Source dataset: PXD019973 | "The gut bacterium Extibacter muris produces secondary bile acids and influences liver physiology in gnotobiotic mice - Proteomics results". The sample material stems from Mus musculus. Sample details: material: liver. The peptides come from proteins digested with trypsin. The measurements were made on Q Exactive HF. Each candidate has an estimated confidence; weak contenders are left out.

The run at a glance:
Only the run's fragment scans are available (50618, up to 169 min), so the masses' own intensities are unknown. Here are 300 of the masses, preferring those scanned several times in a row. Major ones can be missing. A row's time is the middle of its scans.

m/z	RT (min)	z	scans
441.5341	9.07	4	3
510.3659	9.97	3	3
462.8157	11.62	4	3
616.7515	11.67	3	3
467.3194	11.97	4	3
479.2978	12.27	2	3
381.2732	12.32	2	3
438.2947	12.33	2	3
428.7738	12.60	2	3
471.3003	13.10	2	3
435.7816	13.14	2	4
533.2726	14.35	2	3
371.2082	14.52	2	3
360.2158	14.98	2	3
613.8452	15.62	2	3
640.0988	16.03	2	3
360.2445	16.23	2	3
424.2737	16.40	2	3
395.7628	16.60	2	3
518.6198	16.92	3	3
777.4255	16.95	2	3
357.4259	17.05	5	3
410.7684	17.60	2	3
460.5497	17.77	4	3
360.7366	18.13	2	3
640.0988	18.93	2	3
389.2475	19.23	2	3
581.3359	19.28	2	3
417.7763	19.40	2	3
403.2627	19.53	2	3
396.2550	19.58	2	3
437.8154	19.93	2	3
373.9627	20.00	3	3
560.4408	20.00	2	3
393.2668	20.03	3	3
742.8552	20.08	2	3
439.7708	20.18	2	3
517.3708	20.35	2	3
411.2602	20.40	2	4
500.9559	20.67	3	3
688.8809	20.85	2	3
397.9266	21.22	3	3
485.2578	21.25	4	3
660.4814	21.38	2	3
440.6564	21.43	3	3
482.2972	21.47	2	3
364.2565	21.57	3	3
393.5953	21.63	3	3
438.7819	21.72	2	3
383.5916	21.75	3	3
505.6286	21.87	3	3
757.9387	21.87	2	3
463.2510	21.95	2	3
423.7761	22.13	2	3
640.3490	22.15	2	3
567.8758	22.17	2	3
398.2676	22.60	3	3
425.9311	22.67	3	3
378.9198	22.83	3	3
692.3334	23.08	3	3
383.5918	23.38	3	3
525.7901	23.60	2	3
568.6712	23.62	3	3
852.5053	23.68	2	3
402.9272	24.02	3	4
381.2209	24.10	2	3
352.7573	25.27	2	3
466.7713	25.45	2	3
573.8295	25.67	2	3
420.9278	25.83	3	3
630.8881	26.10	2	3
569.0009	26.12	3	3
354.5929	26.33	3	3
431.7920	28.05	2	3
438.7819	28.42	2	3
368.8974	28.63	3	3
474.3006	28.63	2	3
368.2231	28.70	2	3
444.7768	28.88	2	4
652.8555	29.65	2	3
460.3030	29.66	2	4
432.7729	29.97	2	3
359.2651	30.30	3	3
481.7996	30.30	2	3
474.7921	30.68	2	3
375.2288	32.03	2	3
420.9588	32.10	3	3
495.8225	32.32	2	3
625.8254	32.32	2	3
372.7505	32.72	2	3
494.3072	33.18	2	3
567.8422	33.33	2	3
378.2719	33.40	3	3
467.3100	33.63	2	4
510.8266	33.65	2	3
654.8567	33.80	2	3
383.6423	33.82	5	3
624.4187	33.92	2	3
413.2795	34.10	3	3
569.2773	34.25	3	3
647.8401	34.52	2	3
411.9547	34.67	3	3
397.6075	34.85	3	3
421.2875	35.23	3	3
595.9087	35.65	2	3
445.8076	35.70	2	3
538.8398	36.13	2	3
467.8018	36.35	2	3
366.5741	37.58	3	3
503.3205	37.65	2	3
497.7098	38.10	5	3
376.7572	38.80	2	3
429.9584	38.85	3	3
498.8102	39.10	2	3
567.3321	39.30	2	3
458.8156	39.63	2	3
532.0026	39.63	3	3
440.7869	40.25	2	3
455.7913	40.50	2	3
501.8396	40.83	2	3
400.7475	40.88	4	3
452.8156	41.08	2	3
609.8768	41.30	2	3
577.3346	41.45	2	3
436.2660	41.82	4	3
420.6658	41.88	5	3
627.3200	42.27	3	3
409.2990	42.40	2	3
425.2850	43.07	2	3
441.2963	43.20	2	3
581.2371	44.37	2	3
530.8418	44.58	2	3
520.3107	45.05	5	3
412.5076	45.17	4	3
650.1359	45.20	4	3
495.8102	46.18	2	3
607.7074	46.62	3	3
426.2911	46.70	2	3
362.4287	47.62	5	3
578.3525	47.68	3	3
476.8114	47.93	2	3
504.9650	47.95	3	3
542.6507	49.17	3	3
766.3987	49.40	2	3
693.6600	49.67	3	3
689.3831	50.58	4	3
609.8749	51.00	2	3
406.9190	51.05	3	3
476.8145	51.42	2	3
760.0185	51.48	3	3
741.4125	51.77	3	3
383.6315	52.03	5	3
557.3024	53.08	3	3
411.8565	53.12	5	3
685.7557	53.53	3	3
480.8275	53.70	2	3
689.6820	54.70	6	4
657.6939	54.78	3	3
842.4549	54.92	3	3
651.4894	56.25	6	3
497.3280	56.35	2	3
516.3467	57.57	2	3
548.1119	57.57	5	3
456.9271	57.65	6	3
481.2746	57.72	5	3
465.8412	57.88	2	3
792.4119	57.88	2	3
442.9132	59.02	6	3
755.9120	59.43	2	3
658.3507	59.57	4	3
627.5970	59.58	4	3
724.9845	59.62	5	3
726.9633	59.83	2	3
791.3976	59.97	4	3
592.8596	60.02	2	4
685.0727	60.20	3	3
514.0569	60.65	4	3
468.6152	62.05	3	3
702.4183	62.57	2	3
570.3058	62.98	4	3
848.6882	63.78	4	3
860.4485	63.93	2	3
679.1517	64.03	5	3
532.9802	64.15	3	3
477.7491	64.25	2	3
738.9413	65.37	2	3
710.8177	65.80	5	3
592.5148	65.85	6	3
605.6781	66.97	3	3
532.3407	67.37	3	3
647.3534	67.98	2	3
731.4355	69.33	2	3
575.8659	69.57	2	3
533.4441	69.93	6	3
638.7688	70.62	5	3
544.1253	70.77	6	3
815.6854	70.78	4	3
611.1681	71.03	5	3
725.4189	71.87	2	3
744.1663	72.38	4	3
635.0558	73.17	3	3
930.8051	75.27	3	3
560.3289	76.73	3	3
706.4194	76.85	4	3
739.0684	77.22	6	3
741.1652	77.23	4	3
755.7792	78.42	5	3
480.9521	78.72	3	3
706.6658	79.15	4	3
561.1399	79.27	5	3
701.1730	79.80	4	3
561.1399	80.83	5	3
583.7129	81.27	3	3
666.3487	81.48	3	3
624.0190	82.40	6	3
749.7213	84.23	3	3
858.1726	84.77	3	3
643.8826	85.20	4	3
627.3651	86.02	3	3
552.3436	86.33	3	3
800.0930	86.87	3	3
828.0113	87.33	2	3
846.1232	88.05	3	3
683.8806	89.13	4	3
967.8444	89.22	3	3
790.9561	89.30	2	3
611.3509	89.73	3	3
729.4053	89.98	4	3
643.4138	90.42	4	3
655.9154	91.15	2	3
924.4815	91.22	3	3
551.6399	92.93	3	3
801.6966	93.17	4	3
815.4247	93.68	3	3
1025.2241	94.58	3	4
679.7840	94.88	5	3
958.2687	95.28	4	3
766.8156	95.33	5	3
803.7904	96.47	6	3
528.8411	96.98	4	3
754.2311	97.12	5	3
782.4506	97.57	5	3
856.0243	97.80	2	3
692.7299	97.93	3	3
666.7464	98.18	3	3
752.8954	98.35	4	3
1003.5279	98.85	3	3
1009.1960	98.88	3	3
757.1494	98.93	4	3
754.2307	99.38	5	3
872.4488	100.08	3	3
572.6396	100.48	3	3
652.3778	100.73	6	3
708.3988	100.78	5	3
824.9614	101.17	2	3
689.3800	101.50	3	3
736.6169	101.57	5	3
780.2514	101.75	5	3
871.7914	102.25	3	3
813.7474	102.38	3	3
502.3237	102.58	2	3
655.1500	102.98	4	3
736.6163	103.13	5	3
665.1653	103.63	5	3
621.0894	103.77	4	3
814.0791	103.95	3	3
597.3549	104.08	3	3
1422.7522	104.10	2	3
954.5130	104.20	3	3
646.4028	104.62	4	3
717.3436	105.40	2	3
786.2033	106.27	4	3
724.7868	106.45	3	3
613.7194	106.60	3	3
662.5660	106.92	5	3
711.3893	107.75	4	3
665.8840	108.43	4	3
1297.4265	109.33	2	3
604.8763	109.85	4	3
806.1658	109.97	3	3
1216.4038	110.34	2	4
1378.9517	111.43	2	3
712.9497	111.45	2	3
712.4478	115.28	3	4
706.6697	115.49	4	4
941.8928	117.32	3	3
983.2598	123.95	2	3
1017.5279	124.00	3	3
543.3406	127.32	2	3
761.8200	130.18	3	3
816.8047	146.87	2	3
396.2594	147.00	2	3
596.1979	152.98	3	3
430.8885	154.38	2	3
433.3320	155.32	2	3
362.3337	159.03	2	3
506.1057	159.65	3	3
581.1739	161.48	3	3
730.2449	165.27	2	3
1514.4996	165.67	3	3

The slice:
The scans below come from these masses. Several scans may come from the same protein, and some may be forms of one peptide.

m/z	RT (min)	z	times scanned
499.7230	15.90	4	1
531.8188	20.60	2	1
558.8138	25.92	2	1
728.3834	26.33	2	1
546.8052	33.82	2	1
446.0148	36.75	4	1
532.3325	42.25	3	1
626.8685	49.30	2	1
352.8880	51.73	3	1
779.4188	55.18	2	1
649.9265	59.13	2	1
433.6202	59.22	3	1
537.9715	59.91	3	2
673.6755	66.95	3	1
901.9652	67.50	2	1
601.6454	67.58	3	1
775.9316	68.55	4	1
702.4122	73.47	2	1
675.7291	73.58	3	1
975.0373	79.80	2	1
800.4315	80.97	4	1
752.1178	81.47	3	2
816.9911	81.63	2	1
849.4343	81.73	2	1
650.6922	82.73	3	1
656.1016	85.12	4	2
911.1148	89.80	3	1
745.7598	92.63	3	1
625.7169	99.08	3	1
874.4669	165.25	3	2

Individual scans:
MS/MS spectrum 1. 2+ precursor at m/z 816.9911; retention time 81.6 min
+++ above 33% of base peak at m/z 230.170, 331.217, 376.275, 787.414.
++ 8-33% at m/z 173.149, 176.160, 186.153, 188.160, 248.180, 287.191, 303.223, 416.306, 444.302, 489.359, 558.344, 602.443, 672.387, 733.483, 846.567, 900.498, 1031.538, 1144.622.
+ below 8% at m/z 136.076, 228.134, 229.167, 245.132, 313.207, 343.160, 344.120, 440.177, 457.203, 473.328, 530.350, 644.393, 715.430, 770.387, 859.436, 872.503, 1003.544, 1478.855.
Leading candidate: [TMT6plex]-TLNNDIMLIK[TMT6plex]
Estimated confidence: 99%
Protein: Serine protease 1 (PRSS1, P00760, Bos taurus) (or a close relative), a common contaminant
Marked peaks: 228.134 [LN internal], 230.170 [tag ion], 245.132 [IM internal], 303.223 [a(1)], 331.217 [b(1)], 343.160 [NDI internal], 344.120 [NND internal], 376.275 [y(1)], 416.306 [a(2)], 444.302 [b(2)], 457.203 [LNND internal], 489.359 [y(2)], 530.350 [a(3)], 558.344 [b(3)], 602.443 [y(3)], 644.393 [a(4)], 672.387 [b(4)], 733.483 [y(4)], 770.387 [b(5)-NH3], 787.414 [b(5)], 846.567 [y(5)], 872.503 [a(6)], 900.498 [b(6)], 1003.544 [a(7)], 1031.538 [b(7)], 1144.622 [b(8)]

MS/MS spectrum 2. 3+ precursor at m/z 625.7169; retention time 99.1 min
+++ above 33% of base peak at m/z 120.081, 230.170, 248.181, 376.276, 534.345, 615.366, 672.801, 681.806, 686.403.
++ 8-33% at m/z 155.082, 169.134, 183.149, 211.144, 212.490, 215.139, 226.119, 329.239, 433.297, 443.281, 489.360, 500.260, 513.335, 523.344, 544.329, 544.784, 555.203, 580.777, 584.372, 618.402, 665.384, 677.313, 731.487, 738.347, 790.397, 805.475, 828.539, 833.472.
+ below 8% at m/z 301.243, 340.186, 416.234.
Leading candidate: [TMT6plex]-VNTAAFLTPLELK[TMT6plex]
Estimated confidence: 99%
Protein: CD2-associated protein (Cd2ap, Q9JLQ0)
Marked peaks: 120.081 [imm F], 183.149 [PL-CO internal], 211.144 [PL internal], 215.139 [LT internal], 230.170 [tag ion], 301.243 [a(1)], 329.239 [b(1)], 340.186 [PLE internal], 376.276 [y(1)], 443.281 [b(2)], 489.360 [y(2)], 544.329 [b(3)], 615.366 [b(4)], 618.402 [y(3)], 686.403 [b(5)], 731.487 [y(4)], 805.475 [a(6)], 828.539 [y(5)], 833.472 [b(6)]

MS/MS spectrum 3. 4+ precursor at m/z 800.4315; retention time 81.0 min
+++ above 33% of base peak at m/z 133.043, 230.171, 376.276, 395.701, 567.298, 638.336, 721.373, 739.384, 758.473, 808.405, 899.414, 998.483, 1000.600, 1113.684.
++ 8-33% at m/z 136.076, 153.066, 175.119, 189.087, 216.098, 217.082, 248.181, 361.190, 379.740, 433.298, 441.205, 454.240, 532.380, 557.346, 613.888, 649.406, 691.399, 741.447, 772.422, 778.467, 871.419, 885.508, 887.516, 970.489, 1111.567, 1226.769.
Leading candidate: [TMT6plex]-SM[Oxidation]LSGSVLSQSSLEVENLEGSRAK[TMT6plex]GR picked at isotope +3
Estimated confidence: 35%
Next best: [TMT6plex]-SM[Oxidation]LSGSVLSQSSLEVEN[Deamidated]LEGSRAK[TMT6plex]GR picked at isotope +2 (20%); [TMT6plex]-SM[Oxidation]LSGSVLSQ[Deamidated]SSLEVENLEGSRAK[TMT6plex]GR picked at isotope +2 (5%)
The extra dalton could be deamidation or an isotope peak.
Protein: 1-phosphatidylinositol 4,5-bisphosphate phosphodiesterase eta-1 (Plch1, Q4KWH5), if the peptide is right
Marked peaks (first sequence): 175.119 [y(1)], 230.171 [tag ion], 721.373 [b(5)], 808.405 [b(6)]

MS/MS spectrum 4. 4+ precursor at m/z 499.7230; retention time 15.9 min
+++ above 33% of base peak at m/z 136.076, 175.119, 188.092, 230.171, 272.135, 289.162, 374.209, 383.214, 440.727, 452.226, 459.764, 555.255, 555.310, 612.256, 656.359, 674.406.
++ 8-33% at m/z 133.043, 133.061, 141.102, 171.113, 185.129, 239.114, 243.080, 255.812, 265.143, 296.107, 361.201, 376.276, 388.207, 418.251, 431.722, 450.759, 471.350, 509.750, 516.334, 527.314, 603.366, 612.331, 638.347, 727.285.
Leading candidate: [TMT6plex]-STHTHSC[Carbamidomethyl]SAADC[Carbamidomethyl]YNR
Estimated confidence: 99%
Protein: Shiftless antiviral inhibitor of ribosomal frameshifting protein homolog (Shfl, Q8CAK3)
Marked peaks: 133.043 [imm C(cam)], 136.076 [imm Y], 175.119 [y(1)], 230.171 [tag ion], 239.114 [TH internal], 265.143 [b(5)^3], 272.135 [y(2)-NH3], 289.162 [y(2)], 388.207 [b(5)-H2O^2], 418.251 [b(2)], 431.722 [b(6)-H2O^2], 440.727 [b(6)^2], 452.226 [y(3)], 527.314 [a(3)], 555.255 [b(8)-H2O^2], 555.310 [b(3)], 612.256 [y(4)], 638.347 [b(4)-H2O], 656.359 [b(4)], 727.285 [y(5)]

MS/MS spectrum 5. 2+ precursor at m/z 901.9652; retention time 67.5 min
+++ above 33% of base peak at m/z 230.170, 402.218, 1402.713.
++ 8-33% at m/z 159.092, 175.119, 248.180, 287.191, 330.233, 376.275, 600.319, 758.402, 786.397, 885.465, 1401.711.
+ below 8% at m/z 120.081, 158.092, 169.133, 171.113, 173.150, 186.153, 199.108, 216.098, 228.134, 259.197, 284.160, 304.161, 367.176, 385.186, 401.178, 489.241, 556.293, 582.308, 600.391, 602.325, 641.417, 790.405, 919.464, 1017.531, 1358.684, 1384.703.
Leading candidate: [TMT6plex]-GDPTWVQSTIANER
Estimated confidence: 99%
Protein: Sulfotransferase 2A8 (Sult2a8, Q8BGL3)
Marked peaks: 158.092 [y(1)-NH3], 159.092 [imm W], 171.113 [PT-CO internal], 175.119 [y(1)], 199.108 [PT internal], 216.098 [QS internal], 228.134 [VQ internal], 230.170 [tag ion], 259.197 [a(1)], 287.191 [b(1)], 304.161 [y(2)], 367.176 [PTW-H2O internal], 385.186 [PTW internal], 401.178 [y(3)-NH3], 402.218 [b(2)], 489.241 [y(4)], 582.308 [b(4)-H2O], 600.319 [b(4)], 602.325 [y(5)], 758.402 [a(5)], 786.397 [b(5)], 790.405 [y(7)], 885.465 [b(6)], 1017.531 [y(9)], 1401.711 [y(12)], 1402.713 [y(12)+i]

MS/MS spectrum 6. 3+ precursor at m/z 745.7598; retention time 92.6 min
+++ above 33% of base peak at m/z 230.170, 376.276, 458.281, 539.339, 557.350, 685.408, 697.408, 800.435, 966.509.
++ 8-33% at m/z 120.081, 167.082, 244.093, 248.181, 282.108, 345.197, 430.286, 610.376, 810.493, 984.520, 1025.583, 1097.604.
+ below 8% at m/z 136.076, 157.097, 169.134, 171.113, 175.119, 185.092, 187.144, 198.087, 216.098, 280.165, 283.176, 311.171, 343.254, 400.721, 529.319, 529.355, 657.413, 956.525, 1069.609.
Leading candidate: [TMT6plex]-DLVQDPSLLGGTISAYK[TMT6plex]
Estimated confidence: 99%
Protein: Gephyrin (Gphn, Q8BUV3)
Marked peaks: 136.076 [imm Y], 157.097 [PS-CO internal], 167.082 [PS-H2O internal], 171.113 [LG internal], 185.092 [PS internal], 198.087 [GGT-H2O internal], 216.098 [GGT internal], 230.170 [tag ion], 244.093 [QD internal], 345.197 [b(1)], 376.276 [y(1)], 430.286 [a(2)], 458.281 [b(2)], 529.355 [a(3)], 539.339 [y(2)], 557.350 [b(3)], 610.376 [y(3)], 657.413 [a(4)], 685.408 [b(4)], 697.408 [y(4)], 800.435 [b(5)], 810.493 [y(5)], 956.525 [a(7)], 966.509 [b(7)-H2O], 984.520 [b(7)], 1025.583 [y(8)], 1069.609 [a(8)], 1097.604 [b(8)]

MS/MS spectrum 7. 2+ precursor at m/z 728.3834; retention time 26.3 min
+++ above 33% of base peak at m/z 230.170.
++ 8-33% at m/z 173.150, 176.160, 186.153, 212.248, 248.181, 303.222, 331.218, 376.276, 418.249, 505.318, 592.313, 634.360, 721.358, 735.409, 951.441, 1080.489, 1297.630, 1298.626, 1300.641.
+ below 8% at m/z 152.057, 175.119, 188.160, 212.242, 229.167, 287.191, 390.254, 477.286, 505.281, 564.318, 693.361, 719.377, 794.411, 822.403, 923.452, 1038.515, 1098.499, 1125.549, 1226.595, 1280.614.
Leading candidate: [TMT6plex]-TSSSETEEK[TMT6plex]
Estimated confidence: 99%
Protein: CD2-associated protein (Cd2ap, Q9JLQ0)
Marked peaks: 230.170 [tag ion], 303.222 [a(1)], 331.218 [b(1)], 376.276 [y(1)], 390.254 [a(2)], 418.249 [b(2)], 477.286 [a(3)], 505.281 [b(3)], 505.318 [y(2)], 564.318 [a(4)], 592.313 [b(4)], 634.360 [y(3)], 693.361 [a(5)], 719.377 [precursor-H2O^2], 721.358 [b(5)], 735.409 [y(4)], 794.411 [a(6)], 822.403 [b(6)], 923.452 [a(7)], 951.441 [b(7)], 1038.515 [y(7)], 1080.489 [b(8)], 1125.549 [y(8)]

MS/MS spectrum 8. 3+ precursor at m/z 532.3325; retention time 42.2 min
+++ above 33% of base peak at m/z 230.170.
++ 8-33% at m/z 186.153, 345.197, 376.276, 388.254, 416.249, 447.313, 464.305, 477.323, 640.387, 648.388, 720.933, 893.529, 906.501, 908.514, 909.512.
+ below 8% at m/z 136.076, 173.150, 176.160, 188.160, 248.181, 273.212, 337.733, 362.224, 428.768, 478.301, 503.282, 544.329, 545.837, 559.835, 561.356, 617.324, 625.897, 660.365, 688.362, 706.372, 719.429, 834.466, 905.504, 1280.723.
Leading candidate: [TMT6plex]-N[Deamidated]K[TMT6plex]PGVYTK[TMT6plex]
Estimated confidence: 99%
Protein: Serine protease 1 (PRSS1, P00760, Bos taurus), a common contaminant
Marked peaks: 136.076 [imm Y], 230.170 [tag ion], 345.197 [b(1)], 376.276 [y(1)], 428.768 [b(4)^2], 477.323 [y(2)], 478.301 [b(5)^2], 559.835 [b(6)^2], 625.897 [y(7)^2], 640.387 [y(3)], 893.529 [y(6)]

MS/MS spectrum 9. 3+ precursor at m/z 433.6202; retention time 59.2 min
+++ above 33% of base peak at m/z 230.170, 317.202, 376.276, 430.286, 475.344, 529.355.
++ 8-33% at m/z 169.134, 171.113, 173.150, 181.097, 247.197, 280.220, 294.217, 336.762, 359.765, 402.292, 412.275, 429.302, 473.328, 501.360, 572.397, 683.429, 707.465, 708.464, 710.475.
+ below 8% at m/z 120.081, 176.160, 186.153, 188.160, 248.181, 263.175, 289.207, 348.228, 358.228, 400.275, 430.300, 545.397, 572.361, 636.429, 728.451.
Leading candidate: [TMT6plex]-SIVPTPVK[TMT6plex]
Estimated confidence: 99%
Protein: Hydroxymethylglutaryl-CoA lyase, mitochondrial (Hmgcl, P38060)
Marked peaks: 230.170 [tag ion], 289.207 [a(1)], 317.202 [b(1)], 376.276 [y(1)], 402.292 [a(2)], 412.275 [b(2)-H2O], 430.286 [b(2)], 475.344 [y(2)], 501.360 [a(3)], 529.355 [b(3)], 572.397 [y(3)]

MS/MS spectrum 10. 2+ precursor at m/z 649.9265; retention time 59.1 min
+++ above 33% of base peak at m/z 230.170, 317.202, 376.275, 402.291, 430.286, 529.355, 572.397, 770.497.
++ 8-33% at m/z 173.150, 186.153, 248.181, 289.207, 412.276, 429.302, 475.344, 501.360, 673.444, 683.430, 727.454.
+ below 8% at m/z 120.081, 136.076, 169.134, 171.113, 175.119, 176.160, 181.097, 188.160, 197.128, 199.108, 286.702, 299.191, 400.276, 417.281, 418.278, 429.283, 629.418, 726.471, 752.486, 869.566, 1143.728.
Same neutral mass as scan 9, at another charge and at about the same time. The peaks in common include scan 9's b(1), b(2), b(3), y(1), y(2) and y(3).
Leading candidate: [TMT6plex]-SIVPTPVK[TMT6plex]
Estimated confidence: 99%
Protein: Hydroxymethylglutaryl-CoA lyase, mitochondrial (Hmgcl, P38060)
Marked peaks: 169.134 [VP-CO internal], 171.113 [PT-CO internal], 181.097 [PT-H2O internal], 197.128 [VP internal], 199.108 [PT internal], 230.170 [tag ion], 289.207 [a(1)], 317.202 [b(1)], 376.275 [y(1)], 402.291 [a(2)], 412.276 [b(2)-H2O], 430.286 [b(2)], 475.344 [y(2)], 501.360 [a(3)], 529.355 [b(3)], 572.397 [y(3)], 673.444 [y(4)], 727.454 [b(5)], 752.486 [y(5)-H2O], 770.497 [y(5)], 869.566 [y(6)]

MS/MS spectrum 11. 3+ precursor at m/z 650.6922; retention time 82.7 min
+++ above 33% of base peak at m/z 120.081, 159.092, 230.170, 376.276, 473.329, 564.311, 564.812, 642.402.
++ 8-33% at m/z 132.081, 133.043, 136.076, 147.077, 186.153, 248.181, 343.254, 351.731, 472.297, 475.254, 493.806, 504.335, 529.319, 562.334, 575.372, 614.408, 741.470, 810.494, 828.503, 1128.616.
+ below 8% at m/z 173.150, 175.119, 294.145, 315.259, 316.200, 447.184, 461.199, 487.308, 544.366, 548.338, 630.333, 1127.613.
Leading candidate: [TMT6plex]-LQ[Deamidated]GIVSWGSGC[Carbamidomethyl]AQK[TMT6plex]
Estimated confidence: 99%
Protein: Serine protease 1 (PRSS1, P00760, Bos taurus), a common contaminant
Marked peaks: 133.043 [imm C(cam)], 159.092 [imm W], 230.170 [tag ion], 315.259 [a(1)], 343.254 [b(1)], 376.276 [y(1)], 472.297 [b(2)], 487.308 [y(2)-NH3], 504.335 [y(2)], 529.319 [b(3)], 575.372 [y(3)], 614.408 [a(4)], 642.402 [b(4)], 741.470 [b(5)], 810.494 [b(6)-H2O], 828.503 [b(6)]

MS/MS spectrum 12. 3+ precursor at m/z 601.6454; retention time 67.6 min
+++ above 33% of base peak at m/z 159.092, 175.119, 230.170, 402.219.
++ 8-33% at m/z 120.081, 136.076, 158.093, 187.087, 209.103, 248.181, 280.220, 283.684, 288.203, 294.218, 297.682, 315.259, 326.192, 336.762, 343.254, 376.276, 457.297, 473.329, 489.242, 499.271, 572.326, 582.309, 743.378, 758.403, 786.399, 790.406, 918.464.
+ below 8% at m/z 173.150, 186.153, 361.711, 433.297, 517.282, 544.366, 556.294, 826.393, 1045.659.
Same neutral mass as scan 5, at another charge and at about the same time. The peaks in common include scan 5's b(2), b(5), y(1), y(4) and y(7).
Leading candidate: [TMT6plex]-GDPTWVQSTIANER
Estimated confidence: 99%
Protein: Sulfotransferase 2A8 (Sult2a8, Q8BGL3)
Marked peaks: 158.093 [y(1)-NH3], 159.092 [imm W], 175.119 [y(1)], 230.170 [tag ion], 402.219 [b(2)], 489.242 [y(4)], 499.271 [b(3)], 582.309 [b(4)-H2O], 758.403 [a(5)], 786.399 [b(5)], 790.406 [y(7)], 918.464 [y(8)]

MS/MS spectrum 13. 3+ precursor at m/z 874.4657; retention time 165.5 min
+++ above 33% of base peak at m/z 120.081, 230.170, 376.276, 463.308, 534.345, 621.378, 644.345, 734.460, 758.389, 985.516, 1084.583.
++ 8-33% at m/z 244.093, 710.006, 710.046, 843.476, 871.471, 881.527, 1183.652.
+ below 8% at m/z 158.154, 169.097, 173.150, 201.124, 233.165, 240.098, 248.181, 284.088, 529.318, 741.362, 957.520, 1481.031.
Leading candidate: [TMT6plex]-LGEDNINVVEGNEQFISASK[TMT6plex]
Estimated confidence: 99%
Protein: Serine protease 1 (PRSS1, P00760, Bos taurus), a common contaminant
Marked peaks: 120.081 [imm F], 201.124 [IS internal], 230.170 [tag ion], 244.093 [NE internal], 376.276 [y(1)], 463.308 [y(2)], 529.318 [b(3)], 534.345 [y(3)], 621.378 [y(4)], 644.345 [b(4)], 734.460 [y(5)], 741.362 [b(5)-NH3], 758.389 [b(5)], 843.476 [a(6)], 871.471 [b(6)], 881.527 [y(6)], 957.520 [a(7)], 985.516 [b(7)], 1084.583 [b(8)], 1183.652 [b(9)]

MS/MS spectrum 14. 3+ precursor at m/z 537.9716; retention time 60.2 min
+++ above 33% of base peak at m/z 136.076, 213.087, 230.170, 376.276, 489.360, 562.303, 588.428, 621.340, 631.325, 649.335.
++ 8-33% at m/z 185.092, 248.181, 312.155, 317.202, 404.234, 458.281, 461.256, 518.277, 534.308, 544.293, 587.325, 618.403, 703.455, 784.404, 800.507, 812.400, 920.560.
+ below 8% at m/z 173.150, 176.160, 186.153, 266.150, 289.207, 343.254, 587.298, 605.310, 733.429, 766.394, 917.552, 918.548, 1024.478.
Leading candidate: [TMT6plex]-SSGTSYPDVLK[TMT6plex]
Estimated confidence: 99%
Protein: Serine protease 1 (PRSS1, P00760, Bos taurus), a common contaminant
Marked peaks: 136.076 [imm Y], 185.092 [PD-CO internal], 213.087 [PD internal], 230.170 [tag ion], 289.207 [a(1)], 312.155 [PDV internal], 317.202 [b(1)], 376.276 [y(1)], 404.234 [b(2)], 461.256 [b(3)], 489.360 [y(2)], 534.308 [a(4)], 544.293 [b(4)-H2O], 562.303 [b(4)], 588.428 [y(3)], 621.340 [a(5)], 631.325 [b(5)-H2O], 649.335 [b(5)], 703.455 [y(4)], 784.404 [a(6)], 800.507 [y(5)], 812.400 [b(6)], 1024.478 [b(8)]

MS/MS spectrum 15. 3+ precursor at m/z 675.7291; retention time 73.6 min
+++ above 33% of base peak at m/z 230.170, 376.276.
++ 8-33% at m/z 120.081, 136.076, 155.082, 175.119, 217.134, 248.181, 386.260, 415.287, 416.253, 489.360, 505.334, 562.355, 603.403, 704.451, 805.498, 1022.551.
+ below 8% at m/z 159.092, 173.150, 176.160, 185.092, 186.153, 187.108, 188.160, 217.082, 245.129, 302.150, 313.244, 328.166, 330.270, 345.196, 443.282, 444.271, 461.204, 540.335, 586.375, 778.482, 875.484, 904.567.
Leading candidate: FK[TMT6plex]GPFTDVVTTNLK[TMT6plex]
Estimated confidence: 99%
Protein: Vesicle-associated membrane protein-associated protein A (Vapa, Q9WV55)
Marked peaks: 120.081 [imm F], 155.082 [GP internal], 217.082 [TD internal], 217.134 [PF-CO internal], 230.170 [tag ion], 245.129 [PF internal], 302.150 [GPF internal], 376.276 [y(1)], 415.287 [K[TMT6plex]G internal], 444.271 [y(6)-NH3^2], 461.204 [PFTD internal], 489.360 [y(2)], 505.334 [b(2)], 562.355 [b(3)], 586.375 [y(3)-NH3], 603.403 [y(3)], 704.451 [y(4)], 805.498 [y(5)], 904.567 [y(6)], 1022.551 [b(7)]

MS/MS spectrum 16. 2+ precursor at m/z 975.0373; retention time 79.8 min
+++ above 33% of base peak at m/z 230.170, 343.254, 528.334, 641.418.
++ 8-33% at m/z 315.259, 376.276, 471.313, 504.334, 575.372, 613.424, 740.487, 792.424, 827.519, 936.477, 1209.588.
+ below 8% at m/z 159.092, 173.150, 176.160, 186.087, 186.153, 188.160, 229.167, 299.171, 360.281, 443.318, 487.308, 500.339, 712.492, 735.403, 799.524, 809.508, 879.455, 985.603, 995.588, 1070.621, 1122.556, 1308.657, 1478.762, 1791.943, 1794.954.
Relative to scan 11, this peptide measures about 0.99 Da lighter. The peaks in common include that scan's b(1), y(1), y(2) and y(3). Shifted by that mass: scan 11's b(2) to 471.313, b(3) to 528.334, b(4) to 641.418, b(5) to 740.487, b(6) to 827.519.
Leading candidate: [TMT6plex]-LQGIVSWGSGC[Carbamidomethyl]AQK[TMT6plex]
Estimated confidence: 99%
Protein: Serine protease 1 (PRSS1, P00760, Bos taurus), a common contaminant
Marked peaks: 159.092 [imm W], 186.087 [QG internal], 230.170 [tag ion], 299.171 [QGI internal], 315.259 [a(1)], 343.254 [b(1)], 376.276 [y(1)], 443.318 [a(2)], 471.313 [b(2)], 487.308 [y(2)-NH3], 500.339 [a(3)], 504.334 [y(2)], 528.334 [b(3)], 575.372 [y(3)], 613.424 [a(4)], 641.418 [b(4)], 712.492 [a(5)], 735.403 [y(4)], 740.487 [b(5)], 792.424 [y(5)], 799.524 [a(6)], 809.508 [b(6)-H2O], 827.519 [b(6)], 879.455 [y(6)], 936.477 [y(7)], 995.588 [b(7)-H2O], 1070.621 [b(8)], 1122.556 [y(8)], 1209.588 [y(9)], 1308.657 [y(10)], 1478.762 [y(12)]

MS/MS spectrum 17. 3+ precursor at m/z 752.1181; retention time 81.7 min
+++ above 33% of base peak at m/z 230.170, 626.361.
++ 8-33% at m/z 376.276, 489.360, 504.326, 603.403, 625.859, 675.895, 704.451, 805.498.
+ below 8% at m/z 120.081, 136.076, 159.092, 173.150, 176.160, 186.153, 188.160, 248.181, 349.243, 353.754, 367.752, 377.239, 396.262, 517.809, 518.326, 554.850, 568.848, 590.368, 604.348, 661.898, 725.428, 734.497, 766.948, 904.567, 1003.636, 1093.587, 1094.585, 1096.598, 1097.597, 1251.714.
Against scan 15, this peptide measures about 229.17 Da heavier. The peaks in common include scan 15's y(1), y(2), y(3), y(4), y(5) and y(6). Moved by the same mass: scan 15's b(2) to 734.497, b(7) to 1251.714.
Leading candidate: [TMT6plex]-FK[TMT6plex]GPFTDVVTTNLK[TMT6plex]
Estimated confidence: 99%
Protein: Vesicle-associated membrane protein-associated protein A (Vapa, Q9WV55)
Marked peaks: 120.081 [imm F], 230.170 [tag ion], 349.243 [a(1)], 367.752 [b(2)^2], 376.276 [y(1)], 377.239 [b(1)], 396.262 [b(3)^2], 489.360 [y(2)], 518.326 [b(5)^2], 568.848 [b(6)^2], 603.403 [y(3)], 626.361 [b(7)^2], 675.895 [b(8)^2], 704.451 [y(4)], 725.428 [b(9)^2], 734.497 [b(2)], 766.948 [b(10)-H2O^2], 805.498 [y(5)], 904.567 [y(6)], 1003.636 [y(7)], 1251.714 [b(7)]

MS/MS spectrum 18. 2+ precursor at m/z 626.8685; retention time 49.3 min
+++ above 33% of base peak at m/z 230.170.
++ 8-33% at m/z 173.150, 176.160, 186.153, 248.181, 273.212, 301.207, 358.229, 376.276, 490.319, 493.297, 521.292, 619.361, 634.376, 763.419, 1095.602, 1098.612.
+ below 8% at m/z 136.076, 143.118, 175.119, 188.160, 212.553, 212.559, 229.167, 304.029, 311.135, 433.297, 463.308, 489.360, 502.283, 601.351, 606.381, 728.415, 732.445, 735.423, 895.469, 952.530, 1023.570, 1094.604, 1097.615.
Leading candidate: [TMT6plex]-AGYLEGGK[TMT6plex]
Estimated confidence: 99%
Protein: Serine protease 1 (PRSS1, P00760, Bos taurus), a common contaminant
Marked peaks: 136.076 [imm Y], 230.170 [tag ion], 273.212 [a(1)], 301.207 [b(1)], 358.229 [b(2)], 376.276 [y(1)], 433.297 [y(2)], 490.319 [y(3)], 493.297 [a(3)], 521.292 [b(3)], 601.351 [y(4)-H2O], 606.381 [a(4)], 619.361 [y(4)], 634.376 [b(4)], 732.445 [y(5)], 735.423 [a(5)], 763.419 [b(5)], 952.530 [y(7)]

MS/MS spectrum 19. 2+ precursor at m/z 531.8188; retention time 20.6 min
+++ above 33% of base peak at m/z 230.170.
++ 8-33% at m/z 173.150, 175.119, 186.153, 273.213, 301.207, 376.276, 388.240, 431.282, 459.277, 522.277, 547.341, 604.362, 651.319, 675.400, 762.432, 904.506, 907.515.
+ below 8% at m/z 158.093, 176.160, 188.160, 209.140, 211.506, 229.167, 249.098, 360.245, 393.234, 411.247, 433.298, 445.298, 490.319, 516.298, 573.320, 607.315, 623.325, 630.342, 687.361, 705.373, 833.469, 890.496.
Leading candidate: [TMT6plex]-ASAGGGGK[TMT6plex]
Estimated confidence: 99%
Protein: Propionyl-CoA carboxylase alpha chain, mitochondrial (Pcca, Q91ZA3)
Marked peaks: 230.170 [tag ion], 273.213 [a(1)], 301.207 [b(1)], 360.245 [a(2)], 376.276 [y(1)], 388.240 [b(2)], 431.282 [a(3)], 433.298 [y(2)], 459.277 [b(3)], 490.319 [y(3)], 516.298 [b(4)], 547.341 [y(4)], 573.320 [b(5)], 604.362 [y(5)], 630.342 [b(6)], 675.400 [y(6)], 687.361 [b(7)], 762.432 [y(7)]

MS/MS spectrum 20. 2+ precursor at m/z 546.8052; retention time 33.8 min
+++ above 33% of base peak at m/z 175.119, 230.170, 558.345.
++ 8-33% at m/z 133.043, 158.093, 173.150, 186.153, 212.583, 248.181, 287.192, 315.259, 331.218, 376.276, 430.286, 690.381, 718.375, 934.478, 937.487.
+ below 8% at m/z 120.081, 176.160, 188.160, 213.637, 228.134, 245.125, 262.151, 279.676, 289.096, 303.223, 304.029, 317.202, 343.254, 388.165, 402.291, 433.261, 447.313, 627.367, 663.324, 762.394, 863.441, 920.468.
Leading candidate: [TMT6plex]-TVQC[Carbamidomethyl]LSR
Estimated confidence: 99%
Protein: Propionyl-CoA carboxylase alpha chain, mitochondrial (Pcca, Q91ZA3)
Marked peaks: 133.043 [imm C(cam)], 158.093 [y(1)-NH3], 175.119 [y(1)], 230.170 [tag ion], 245.125 [y(2)-NH3], 262.151 [y(2)], 303.223 [a(1)], 331.218 [b(1)], 388.165 [VQC[Carbamidomethyl] internal], 402.291 [a(2)], 430.286 [b(2)], 558.345 [b(3)], 663.324 [y(5)], 690.381 [a(4)], 718.375 [b(4)], 762.394 [y(6)]

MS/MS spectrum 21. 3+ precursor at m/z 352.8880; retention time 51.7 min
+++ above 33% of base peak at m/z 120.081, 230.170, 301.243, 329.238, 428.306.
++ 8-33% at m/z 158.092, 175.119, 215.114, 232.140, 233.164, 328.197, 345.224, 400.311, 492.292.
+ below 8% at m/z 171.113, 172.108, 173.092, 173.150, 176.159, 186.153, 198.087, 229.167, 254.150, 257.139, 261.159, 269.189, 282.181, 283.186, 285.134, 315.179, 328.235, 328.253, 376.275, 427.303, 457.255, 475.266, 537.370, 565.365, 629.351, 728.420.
Leading candidate: [TMT6plex]-VVHFLGR
Estimated confidence: 99%
Protein: Glycogenin-1 (Gyg1, Q9R062)
Marked peaks: 120.081 [imm F], 158.092 [y(1)-NH3], 171.113 [LG internal], 175.119 [y(1)], 215.114 [y(2)-NH3], 230.170 [tag ion], 232.140 [y(2)], 233.164 [FL-CO internal], 257.139 [HF-CO internal], 261.159 [FL internal], 283.186 [b(3)^2], 285.134 [HF internal], 301.243 [a(1)], 315.179 [y(5)^2], 328.197 [y(3)-NH3], 329.238 [b(1)], 345.224 [y(3)], 400.311 [a(2)], 428.306 [b(2)], 475.266 [y(4)-NH3], 492.292 [y(4)], 537.370 [a(3)], 565.365 [b(3)], 629.351 [y(5)], 728.420 [y(6)]

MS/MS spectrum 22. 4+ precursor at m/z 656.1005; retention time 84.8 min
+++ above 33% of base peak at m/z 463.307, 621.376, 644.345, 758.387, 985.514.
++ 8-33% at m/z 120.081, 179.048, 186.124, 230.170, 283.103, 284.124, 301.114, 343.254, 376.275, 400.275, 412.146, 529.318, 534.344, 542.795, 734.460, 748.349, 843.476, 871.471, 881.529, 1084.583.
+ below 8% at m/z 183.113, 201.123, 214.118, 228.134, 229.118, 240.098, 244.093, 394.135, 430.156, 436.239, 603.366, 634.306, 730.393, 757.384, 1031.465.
Same neutral mass as scan 13, in a different charge state, but 81 min earlier. The peaks in common include that scan's b(7), b(8), y(1), y(2), y(3), y(4), y(5) and y(6).
Leading candidate: [TMT6plex]-LGEDNINVVEGNEQFISASK[TMT6plex]
Estimated confidence: 99%
Protein: Serine protease 1 (PRSS1, P00760, Bos taurus), a common contaminant
Marked peaks: 120.081 [imm F], 183.113 [IS-H2O internal], 186.124 [NV-CO internal], 201.123 [IS internal], 214.118 [NV internal], 228.134 [NI internal], 229.118 [VE internal], 230.170 [tag ion], 244.093 [NE internal], 283.103 [EGN-H2O internal], 301.114 [EGN internal], 343.254 [b(1)], 376.275 [y(1)], 400.275 [b(2)], 430.156 [EGNE internal], 463.307 [y(2)], 529.318 [b(3)], 534.344 [y(3)], 603.366 [y(4)-H2O], 621.376 [y(4)], 644.345 [b(4)], 730.393 [a(5)], 734.460 [y(5)], 758.387 [b(5)], 843.476 [a(6)], 871.471 [b(6)], 881.529 [y(6)], 985.514 [b(7)], 1084.583 [b(8)]

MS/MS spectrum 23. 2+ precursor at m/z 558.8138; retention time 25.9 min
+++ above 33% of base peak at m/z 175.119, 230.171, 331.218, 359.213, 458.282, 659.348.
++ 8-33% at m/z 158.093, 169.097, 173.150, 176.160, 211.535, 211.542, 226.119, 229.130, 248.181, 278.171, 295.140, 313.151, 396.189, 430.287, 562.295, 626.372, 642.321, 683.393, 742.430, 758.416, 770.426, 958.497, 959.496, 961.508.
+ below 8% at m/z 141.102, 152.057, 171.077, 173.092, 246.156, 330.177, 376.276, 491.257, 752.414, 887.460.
Leading candidate: [TMT6plex]-EVPAGSTAR
Estimated confidence: 99%
Protein: Phosphatase and actin regulator 4 (Phactr4, Q501J7)
Marked peaks: 141.102 [PA-CO internal], 158.093 [y(1)-NH3], 169.097 [PA internal], 173.092 [TA internal], 175.119 [y(1)], 226.119 [PAG internal], 229.130 [y(2)-NH3], 230.171 [tag ion], 246.156 [y(2)], 313.151 [PAGS internal], 330.177 [y(7)^2], 331.218 [a(1)], 359.213 [b(1)], 430.287 [a(2)], 458.282 [b(2)], 491.257 [y(5)], 562.295 [y(6)], 626.372 [b(4)], 642.321 [y(7)-NH3], 659.348 [y(7)], 683.393 [b(5)], 742.430 [a(6)], 752.414 [b(6)-H2O], 758.416 [y(8)], 770.426 [b(6)]

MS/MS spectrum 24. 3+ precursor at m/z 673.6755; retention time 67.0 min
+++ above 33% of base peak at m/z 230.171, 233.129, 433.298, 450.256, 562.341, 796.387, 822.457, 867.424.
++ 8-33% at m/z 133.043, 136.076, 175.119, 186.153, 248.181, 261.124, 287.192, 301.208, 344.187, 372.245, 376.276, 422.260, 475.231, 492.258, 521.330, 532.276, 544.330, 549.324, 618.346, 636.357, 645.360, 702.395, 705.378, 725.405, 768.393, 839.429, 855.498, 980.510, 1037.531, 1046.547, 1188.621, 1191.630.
Leading candidate: [TMT6plex]-GYVSC[Carbamidomethyl]ALGC[Carbamidomethyl]PYEGK[TMT6plex]
Estimated confidence: 99%
Protein: Hydroxymethylglutaryl-CoA lyase, mitochondrial (Hmgcl, P38060)
Marked peaks: 133.043 [imm C(cam)], 136.076 [imm Y], 230.171 [tag ion], 233.129 [PY-CO internal], 261.124 [PY internal], 287.192 [b(1)], 376.276 [y(1)], 422.260 [a(2)], 433.298 [y(2)], 450.256 [b(2)], 521.330 [a(3)], 544.330 [y(3)-H2O], 549.324 [b(3)], 562.341 [y(3)], 618.346 [b(4)-H2O], 636.357 [b(4)], 725.405 [y(4)], 768.393 [a(5)], 796.387 [b(5)], 822.457 [y(5)], 839.429 [a(6)], 867.424 [b(6)], 980.510 [b(7)], 1037.531 [b(8)]

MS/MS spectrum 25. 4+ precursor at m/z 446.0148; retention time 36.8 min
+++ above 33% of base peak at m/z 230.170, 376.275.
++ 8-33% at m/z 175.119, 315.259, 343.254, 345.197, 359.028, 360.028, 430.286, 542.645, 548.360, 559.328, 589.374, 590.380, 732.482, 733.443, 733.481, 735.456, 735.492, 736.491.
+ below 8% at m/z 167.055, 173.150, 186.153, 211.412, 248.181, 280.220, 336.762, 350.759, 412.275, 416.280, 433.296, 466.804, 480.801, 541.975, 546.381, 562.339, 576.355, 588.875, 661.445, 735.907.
Leading candidate: [TMT6plex]-K[TMT6plex]LMEEC[Carbamidomethyl]K[TMT6plex]R
Estimated confidence: 90%
Protein: Vesicle-associated membrane protein-associated protein A (Vapa, Q9WV55)
Marked peaks: 175.119 [y(1)], 230.170 [tag ion], 350.759 [b(2)^2], 416.280 [b(3)^2], 480.801 [b(4)^2]

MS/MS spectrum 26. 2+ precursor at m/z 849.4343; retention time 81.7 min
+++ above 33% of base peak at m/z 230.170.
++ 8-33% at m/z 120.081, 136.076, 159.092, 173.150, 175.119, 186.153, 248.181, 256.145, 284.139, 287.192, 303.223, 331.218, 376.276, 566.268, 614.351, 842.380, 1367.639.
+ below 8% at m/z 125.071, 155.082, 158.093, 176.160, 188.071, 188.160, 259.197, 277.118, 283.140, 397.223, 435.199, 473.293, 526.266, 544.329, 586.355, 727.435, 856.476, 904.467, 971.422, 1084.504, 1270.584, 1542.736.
Leading candidate: [TMT6plex]-TPWIEFENNYR
Estimated confidence: 90%
Protein: Sulfotransferase 2A8 (Sult2a8, Q8BGL3)
Marked peaks: 120.081 [imm F], 136.076 [imm Y], 158.093 [y(1)-NH3], 159.092 [imm W], 175.119 [y(1)], 230.170 [tag ion], 303.223 [a(1)], 331.218 [b(1)], 397.223 [PWI internal], 435.199 [y(3)-NH3], 526.266 [PWIE internal], 566.268 [y(4)], 586.355 [a(3)], 614.351 [b(3)], 727.435 [b(4)], 842.380 [y(6)], 856.476 [b(5)], 971.422 [y(7)], 1084.504 [y(8)], 1270.584 [y(9)], 1367.639 [y(10)]

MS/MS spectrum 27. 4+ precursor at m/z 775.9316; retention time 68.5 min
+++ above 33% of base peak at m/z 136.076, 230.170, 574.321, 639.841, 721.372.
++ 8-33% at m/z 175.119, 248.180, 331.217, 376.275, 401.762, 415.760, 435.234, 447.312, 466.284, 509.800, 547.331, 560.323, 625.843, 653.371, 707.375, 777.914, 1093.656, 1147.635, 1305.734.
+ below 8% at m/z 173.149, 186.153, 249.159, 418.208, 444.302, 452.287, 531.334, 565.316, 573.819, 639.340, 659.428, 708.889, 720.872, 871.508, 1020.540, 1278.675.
Leading candidate: [TMT6plex]-K[TMT6plex]GGETSEMYLIQPDTSIK[TMT6plex]PYR
Estimated confidence: 99%
Protein: Fibrinogen beta chain (Fgb, Q8K0E8)
Marked peaks: 136.076 [imm Y], 175.119 [y(1)], 230.170 [tag ion], 415.760 [b(4)^2], 418.208 [y(3)-NH3], 435.234 [y(3)], 452.287 [LIQP internal], 466.284 [b(5)^2], 509.800 [b(6)^2], 547.331 [y(7)^2], 565.316 [b(7)-H2O^2], 574.321 [b(7)^2], 639.841 [b(8)^2], 653.371 [y(9)^2], 659.428 [TSIK[TMT6plex] internal], 708.889 [y(10)-NH3^2], 721.372 [b(9)^2], 777.914 [b(10)^2], 871.508 [PDTSIK[TMT6plex] internal], 1093.656 [y(7)], 1147.635 [b(7)], 1278.675 [b(8)], 1305.734 [y(9)]

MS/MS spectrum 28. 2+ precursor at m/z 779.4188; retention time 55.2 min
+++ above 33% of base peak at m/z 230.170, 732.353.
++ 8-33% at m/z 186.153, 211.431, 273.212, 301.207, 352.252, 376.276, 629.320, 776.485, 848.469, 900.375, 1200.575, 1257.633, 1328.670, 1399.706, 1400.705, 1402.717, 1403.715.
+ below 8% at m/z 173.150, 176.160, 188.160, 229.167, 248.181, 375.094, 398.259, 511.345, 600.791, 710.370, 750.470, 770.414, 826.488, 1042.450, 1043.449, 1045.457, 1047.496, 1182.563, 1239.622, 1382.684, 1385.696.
Leading candidate: [TMT6plex]-APILSDSSC[Carbamidomethyl]K[TMT6plex] with a sodium ion in place of a proton (+21.982 Da) (unlocalised)
Estimated confidence: 90%
Protein: Serine protease 1 (PRSS1, P00760, Bos taurus), a common contaminant
Marked peaks: 230.170 [tag ion], 273.212 [a(1)], 301.207 [b(1)], 376.276 [y(1)], 398.259 [b(2)], 511.345 [b(3)], 629.320 [y(9)^2], 710.370 [y(4)], 770.414 [precursor-H2O^2], 848.469 [b(6)], 1047.496 [y(7)], 1182.563 [b(9)], 1239.622 [y(9)-H2O], 1257.633 [y(9)]

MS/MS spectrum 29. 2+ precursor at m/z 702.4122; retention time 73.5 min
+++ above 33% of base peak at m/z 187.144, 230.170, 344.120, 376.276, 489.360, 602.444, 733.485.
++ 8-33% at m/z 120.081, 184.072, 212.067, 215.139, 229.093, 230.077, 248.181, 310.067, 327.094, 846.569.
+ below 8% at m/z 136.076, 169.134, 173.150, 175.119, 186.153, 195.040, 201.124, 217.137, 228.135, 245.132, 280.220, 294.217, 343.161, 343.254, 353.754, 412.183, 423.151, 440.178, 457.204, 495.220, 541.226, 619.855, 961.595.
Compared with scan 1, this peptide measures about 229.16 Da lighter. Recurring here: scan 1's y(1), y(2), y(3), y(4) and y(5). Moved by the same mass: that scan's b(2) to 215.139.
Leading candidate: TLNNDIMLIK[TMT6plex]
Estimated confidence: 99%
Protein: Serine protease 1 (PRSS1, P00760, Bos taurus) (or a close relative), a common contaminant
Marked peaks: 187.144 [a(2)], 215.139 [b(2)], 217.137 [IM-CO internal], 228.135 [LN internal], 229.093 [NN internal], 230.077 [ND internal], 230.170 [tag ion], 245.132 [IM internal], 343.161 [NDI internal], 344.120 [NND internal], 376.276 [y(1)], 457.204 [LNND internal], 489.360 [y(2)], 541.226 [b(5)-NH3], 602.444 [y(3)], 733.485 [y(4)], 846.569 [y(5)], 961.595 [y(6)]

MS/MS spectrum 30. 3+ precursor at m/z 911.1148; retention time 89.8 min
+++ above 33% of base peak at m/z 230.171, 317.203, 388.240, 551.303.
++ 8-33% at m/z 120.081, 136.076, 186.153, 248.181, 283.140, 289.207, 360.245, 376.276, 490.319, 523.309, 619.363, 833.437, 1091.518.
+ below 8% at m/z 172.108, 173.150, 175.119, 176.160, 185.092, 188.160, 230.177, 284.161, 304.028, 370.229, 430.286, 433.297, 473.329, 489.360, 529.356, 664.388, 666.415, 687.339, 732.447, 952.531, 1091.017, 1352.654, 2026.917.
Leading candidate: no peptide assigned

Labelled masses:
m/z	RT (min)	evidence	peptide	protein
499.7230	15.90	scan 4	[TMT6plex]-STHTHSC[Carbamidomethyl]SAADC[Carbamidomethyl]YNR	Shfl
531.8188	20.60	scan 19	[TMT6plex]-ASAGGGGK[TMT6plex]	Pcca
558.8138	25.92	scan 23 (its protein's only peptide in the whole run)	[TMT6plex]-EVPAGSTAR	Phactr4 (rests on one peptide)
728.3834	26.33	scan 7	[TMT6plex]-TSSSETEEK[TMT6plex]	Cd2ap
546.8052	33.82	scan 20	[TMT6plex]-TVQC[Carbamidomethyl]LSR	Pcca
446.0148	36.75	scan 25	[TMT6plex]-K[TMT6plex]LMEEC[Carbamidomethyl]K[TMT6plex]R	Vapa
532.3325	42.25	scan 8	[TMT6plex]-N[Deamidated]K[TMT6plex]PGVYTK[TMT6plex]	PRSS1 of Bos taurus, a contaminant
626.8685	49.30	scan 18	[TMT6plex]-AGYLEGGK[TMT6plex]	PRSS1 of Bos taurus, a contaminant
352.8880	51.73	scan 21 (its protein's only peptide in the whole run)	[TMT6plex]-VVHFLGR	Gyg1 (rests on one peptide)
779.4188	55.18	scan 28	[TMT6plex]-APILSDSSC[Carbamidomethyl]K[TMT6plex] and a sodium ion in place of a proton (+21.982 Da), position not fixed by the fragments	PRSS1 of Bos taurus, a contaminant
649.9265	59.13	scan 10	[TMT6plex]-SIVPTPVK[TMT6plex]	Hmgcl
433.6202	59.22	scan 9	[TMT6plex]-SIVPTPVK[TMT6plex]	Hmgcl
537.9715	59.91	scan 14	[TMT6plex]-SSGTSYPDVLK[TMT6plex]	PRSS1 of Bos taurus, a contaminant
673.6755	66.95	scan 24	[TMT6plex]-GYVSC[Carbamidomethyl]ALGC[Carbamidomethyl]PYEGK[TMT6plex]	Hmgcl
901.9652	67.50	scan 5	[TMT6plex]-GDPTWVQSTIANER	Sult2a8
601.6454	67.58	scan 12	[TMT6plex]-GDPTWVQSTIANER	Sult2a8
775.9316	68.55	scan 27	[TMT6plex]-K[TMT6plex]GGETSEMYLIQPDTSIK[TMT6plex]PYR	Fgb
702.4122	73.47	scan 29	TLNNDIMLIK[TMT6plex]	PRSS1 of Bos taurus (or a close relative), a contaminant
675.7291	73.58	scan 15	FK[TMT6plex]GPFTDVVTTNLK[TMT6plex]	Vapa
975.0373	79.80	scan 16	[TMT6plex]-LQGIVSWGSGC[Carbamidomethyl]AQK[TMT6plex]	PRSS1 of Bos taurus, a contaminant
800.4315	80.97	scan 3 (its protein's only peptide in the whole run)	[TMT6plex]-SM[Oxidation]LSGSVLSQSSLEVENLEGSRAK[TMT6plex]GR picked at isotope +3 (only a guess)	Plch1, if the peptide is right (rests on one peptide)
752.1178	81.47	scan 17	[TMT6plex]-FK[TMT6plex]GPFTDVVTTNLK[TMT6plex]	Vapa
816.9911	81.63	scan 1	[TMT6plex]-TLNNDIMLIK[TMT6plex]	PRSS1 of Bos taurus (or a close relative), a contaminant
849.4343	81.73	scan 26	[TMT6plex]-TPWIEFENNYR	Sult2a8
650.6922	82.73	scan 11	[TMT6plex]-LQ[Deamidated]GIVSWGSGC[Carbamidomethyl]AQK[TMT6plex]	PRSS1 of Bos taurus, a contaminant
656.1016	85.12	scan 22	[TMT6plex]-LGEDNINVVEGNEQFISASK[TMT6plex]	PRSS1 of Bos taurus, a contaminant
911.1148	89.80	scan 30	no label	-
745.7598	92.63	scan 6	[TMT6plex]-DLVQDPSLLGGTISAYK[TMT6plex]	Gphn
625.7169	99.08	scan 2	[TMT6plex]-VNTAAFLTPLELK[TMT6plex]	Cd2ap
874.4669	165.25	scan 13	[TMT6plex]-LGEDNINVVEGNEQFISASK[TMT6plex]	PRSS1 of Bos taurus, a contaminant

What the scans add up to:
- Scans 1, 8, 11, 13, 14, 16, 18, 22, 28 and 29: 7 peptides of Serine protease 1 (PRSS1, P00760, Bos taurus), a common contaminant. These scans cover residues 73-92, 103-112, 149-159, 163-172, 186-193 and 210-231 of its 246 residues. 1 of the peptides could also come from a close relative.
- Scans 2 and 7: 2 peptides of CD2-associated protein (Cd2ap, Q9JLQ0). These scans cover residues 231-239 and 556-568 of its 637 residues.
- Scans 5, 12 and 26: 2 peptides of Sulfotransferase 2A8 (Sult2a8, Q8BGL3). These scans cover residues 61-85 of its 282 residues.
- Scans 9, 10 and 24: 2 peptides of Hydroxymethylglutaryl-CoA lyase, mitochondrial (Hmgcl, P38060). These scans cover residues 49-56 and 166-179 of its 325 residues.
- Scans 15, 17 and 25: 2 peptides of Vesicle-associated membrane protein-associated protein A (Vapa, Q9WV55). These scans cover residues 25-38 and 174-181 of its 249 residues.
- Scans 19 and 20: 2 peptides of Propionyl-CoA carboxylase alpha chain, mitochondrial (Pcca, Q91ZA3). These scans cover residues 216-223 and 609-615 of its 724 residues.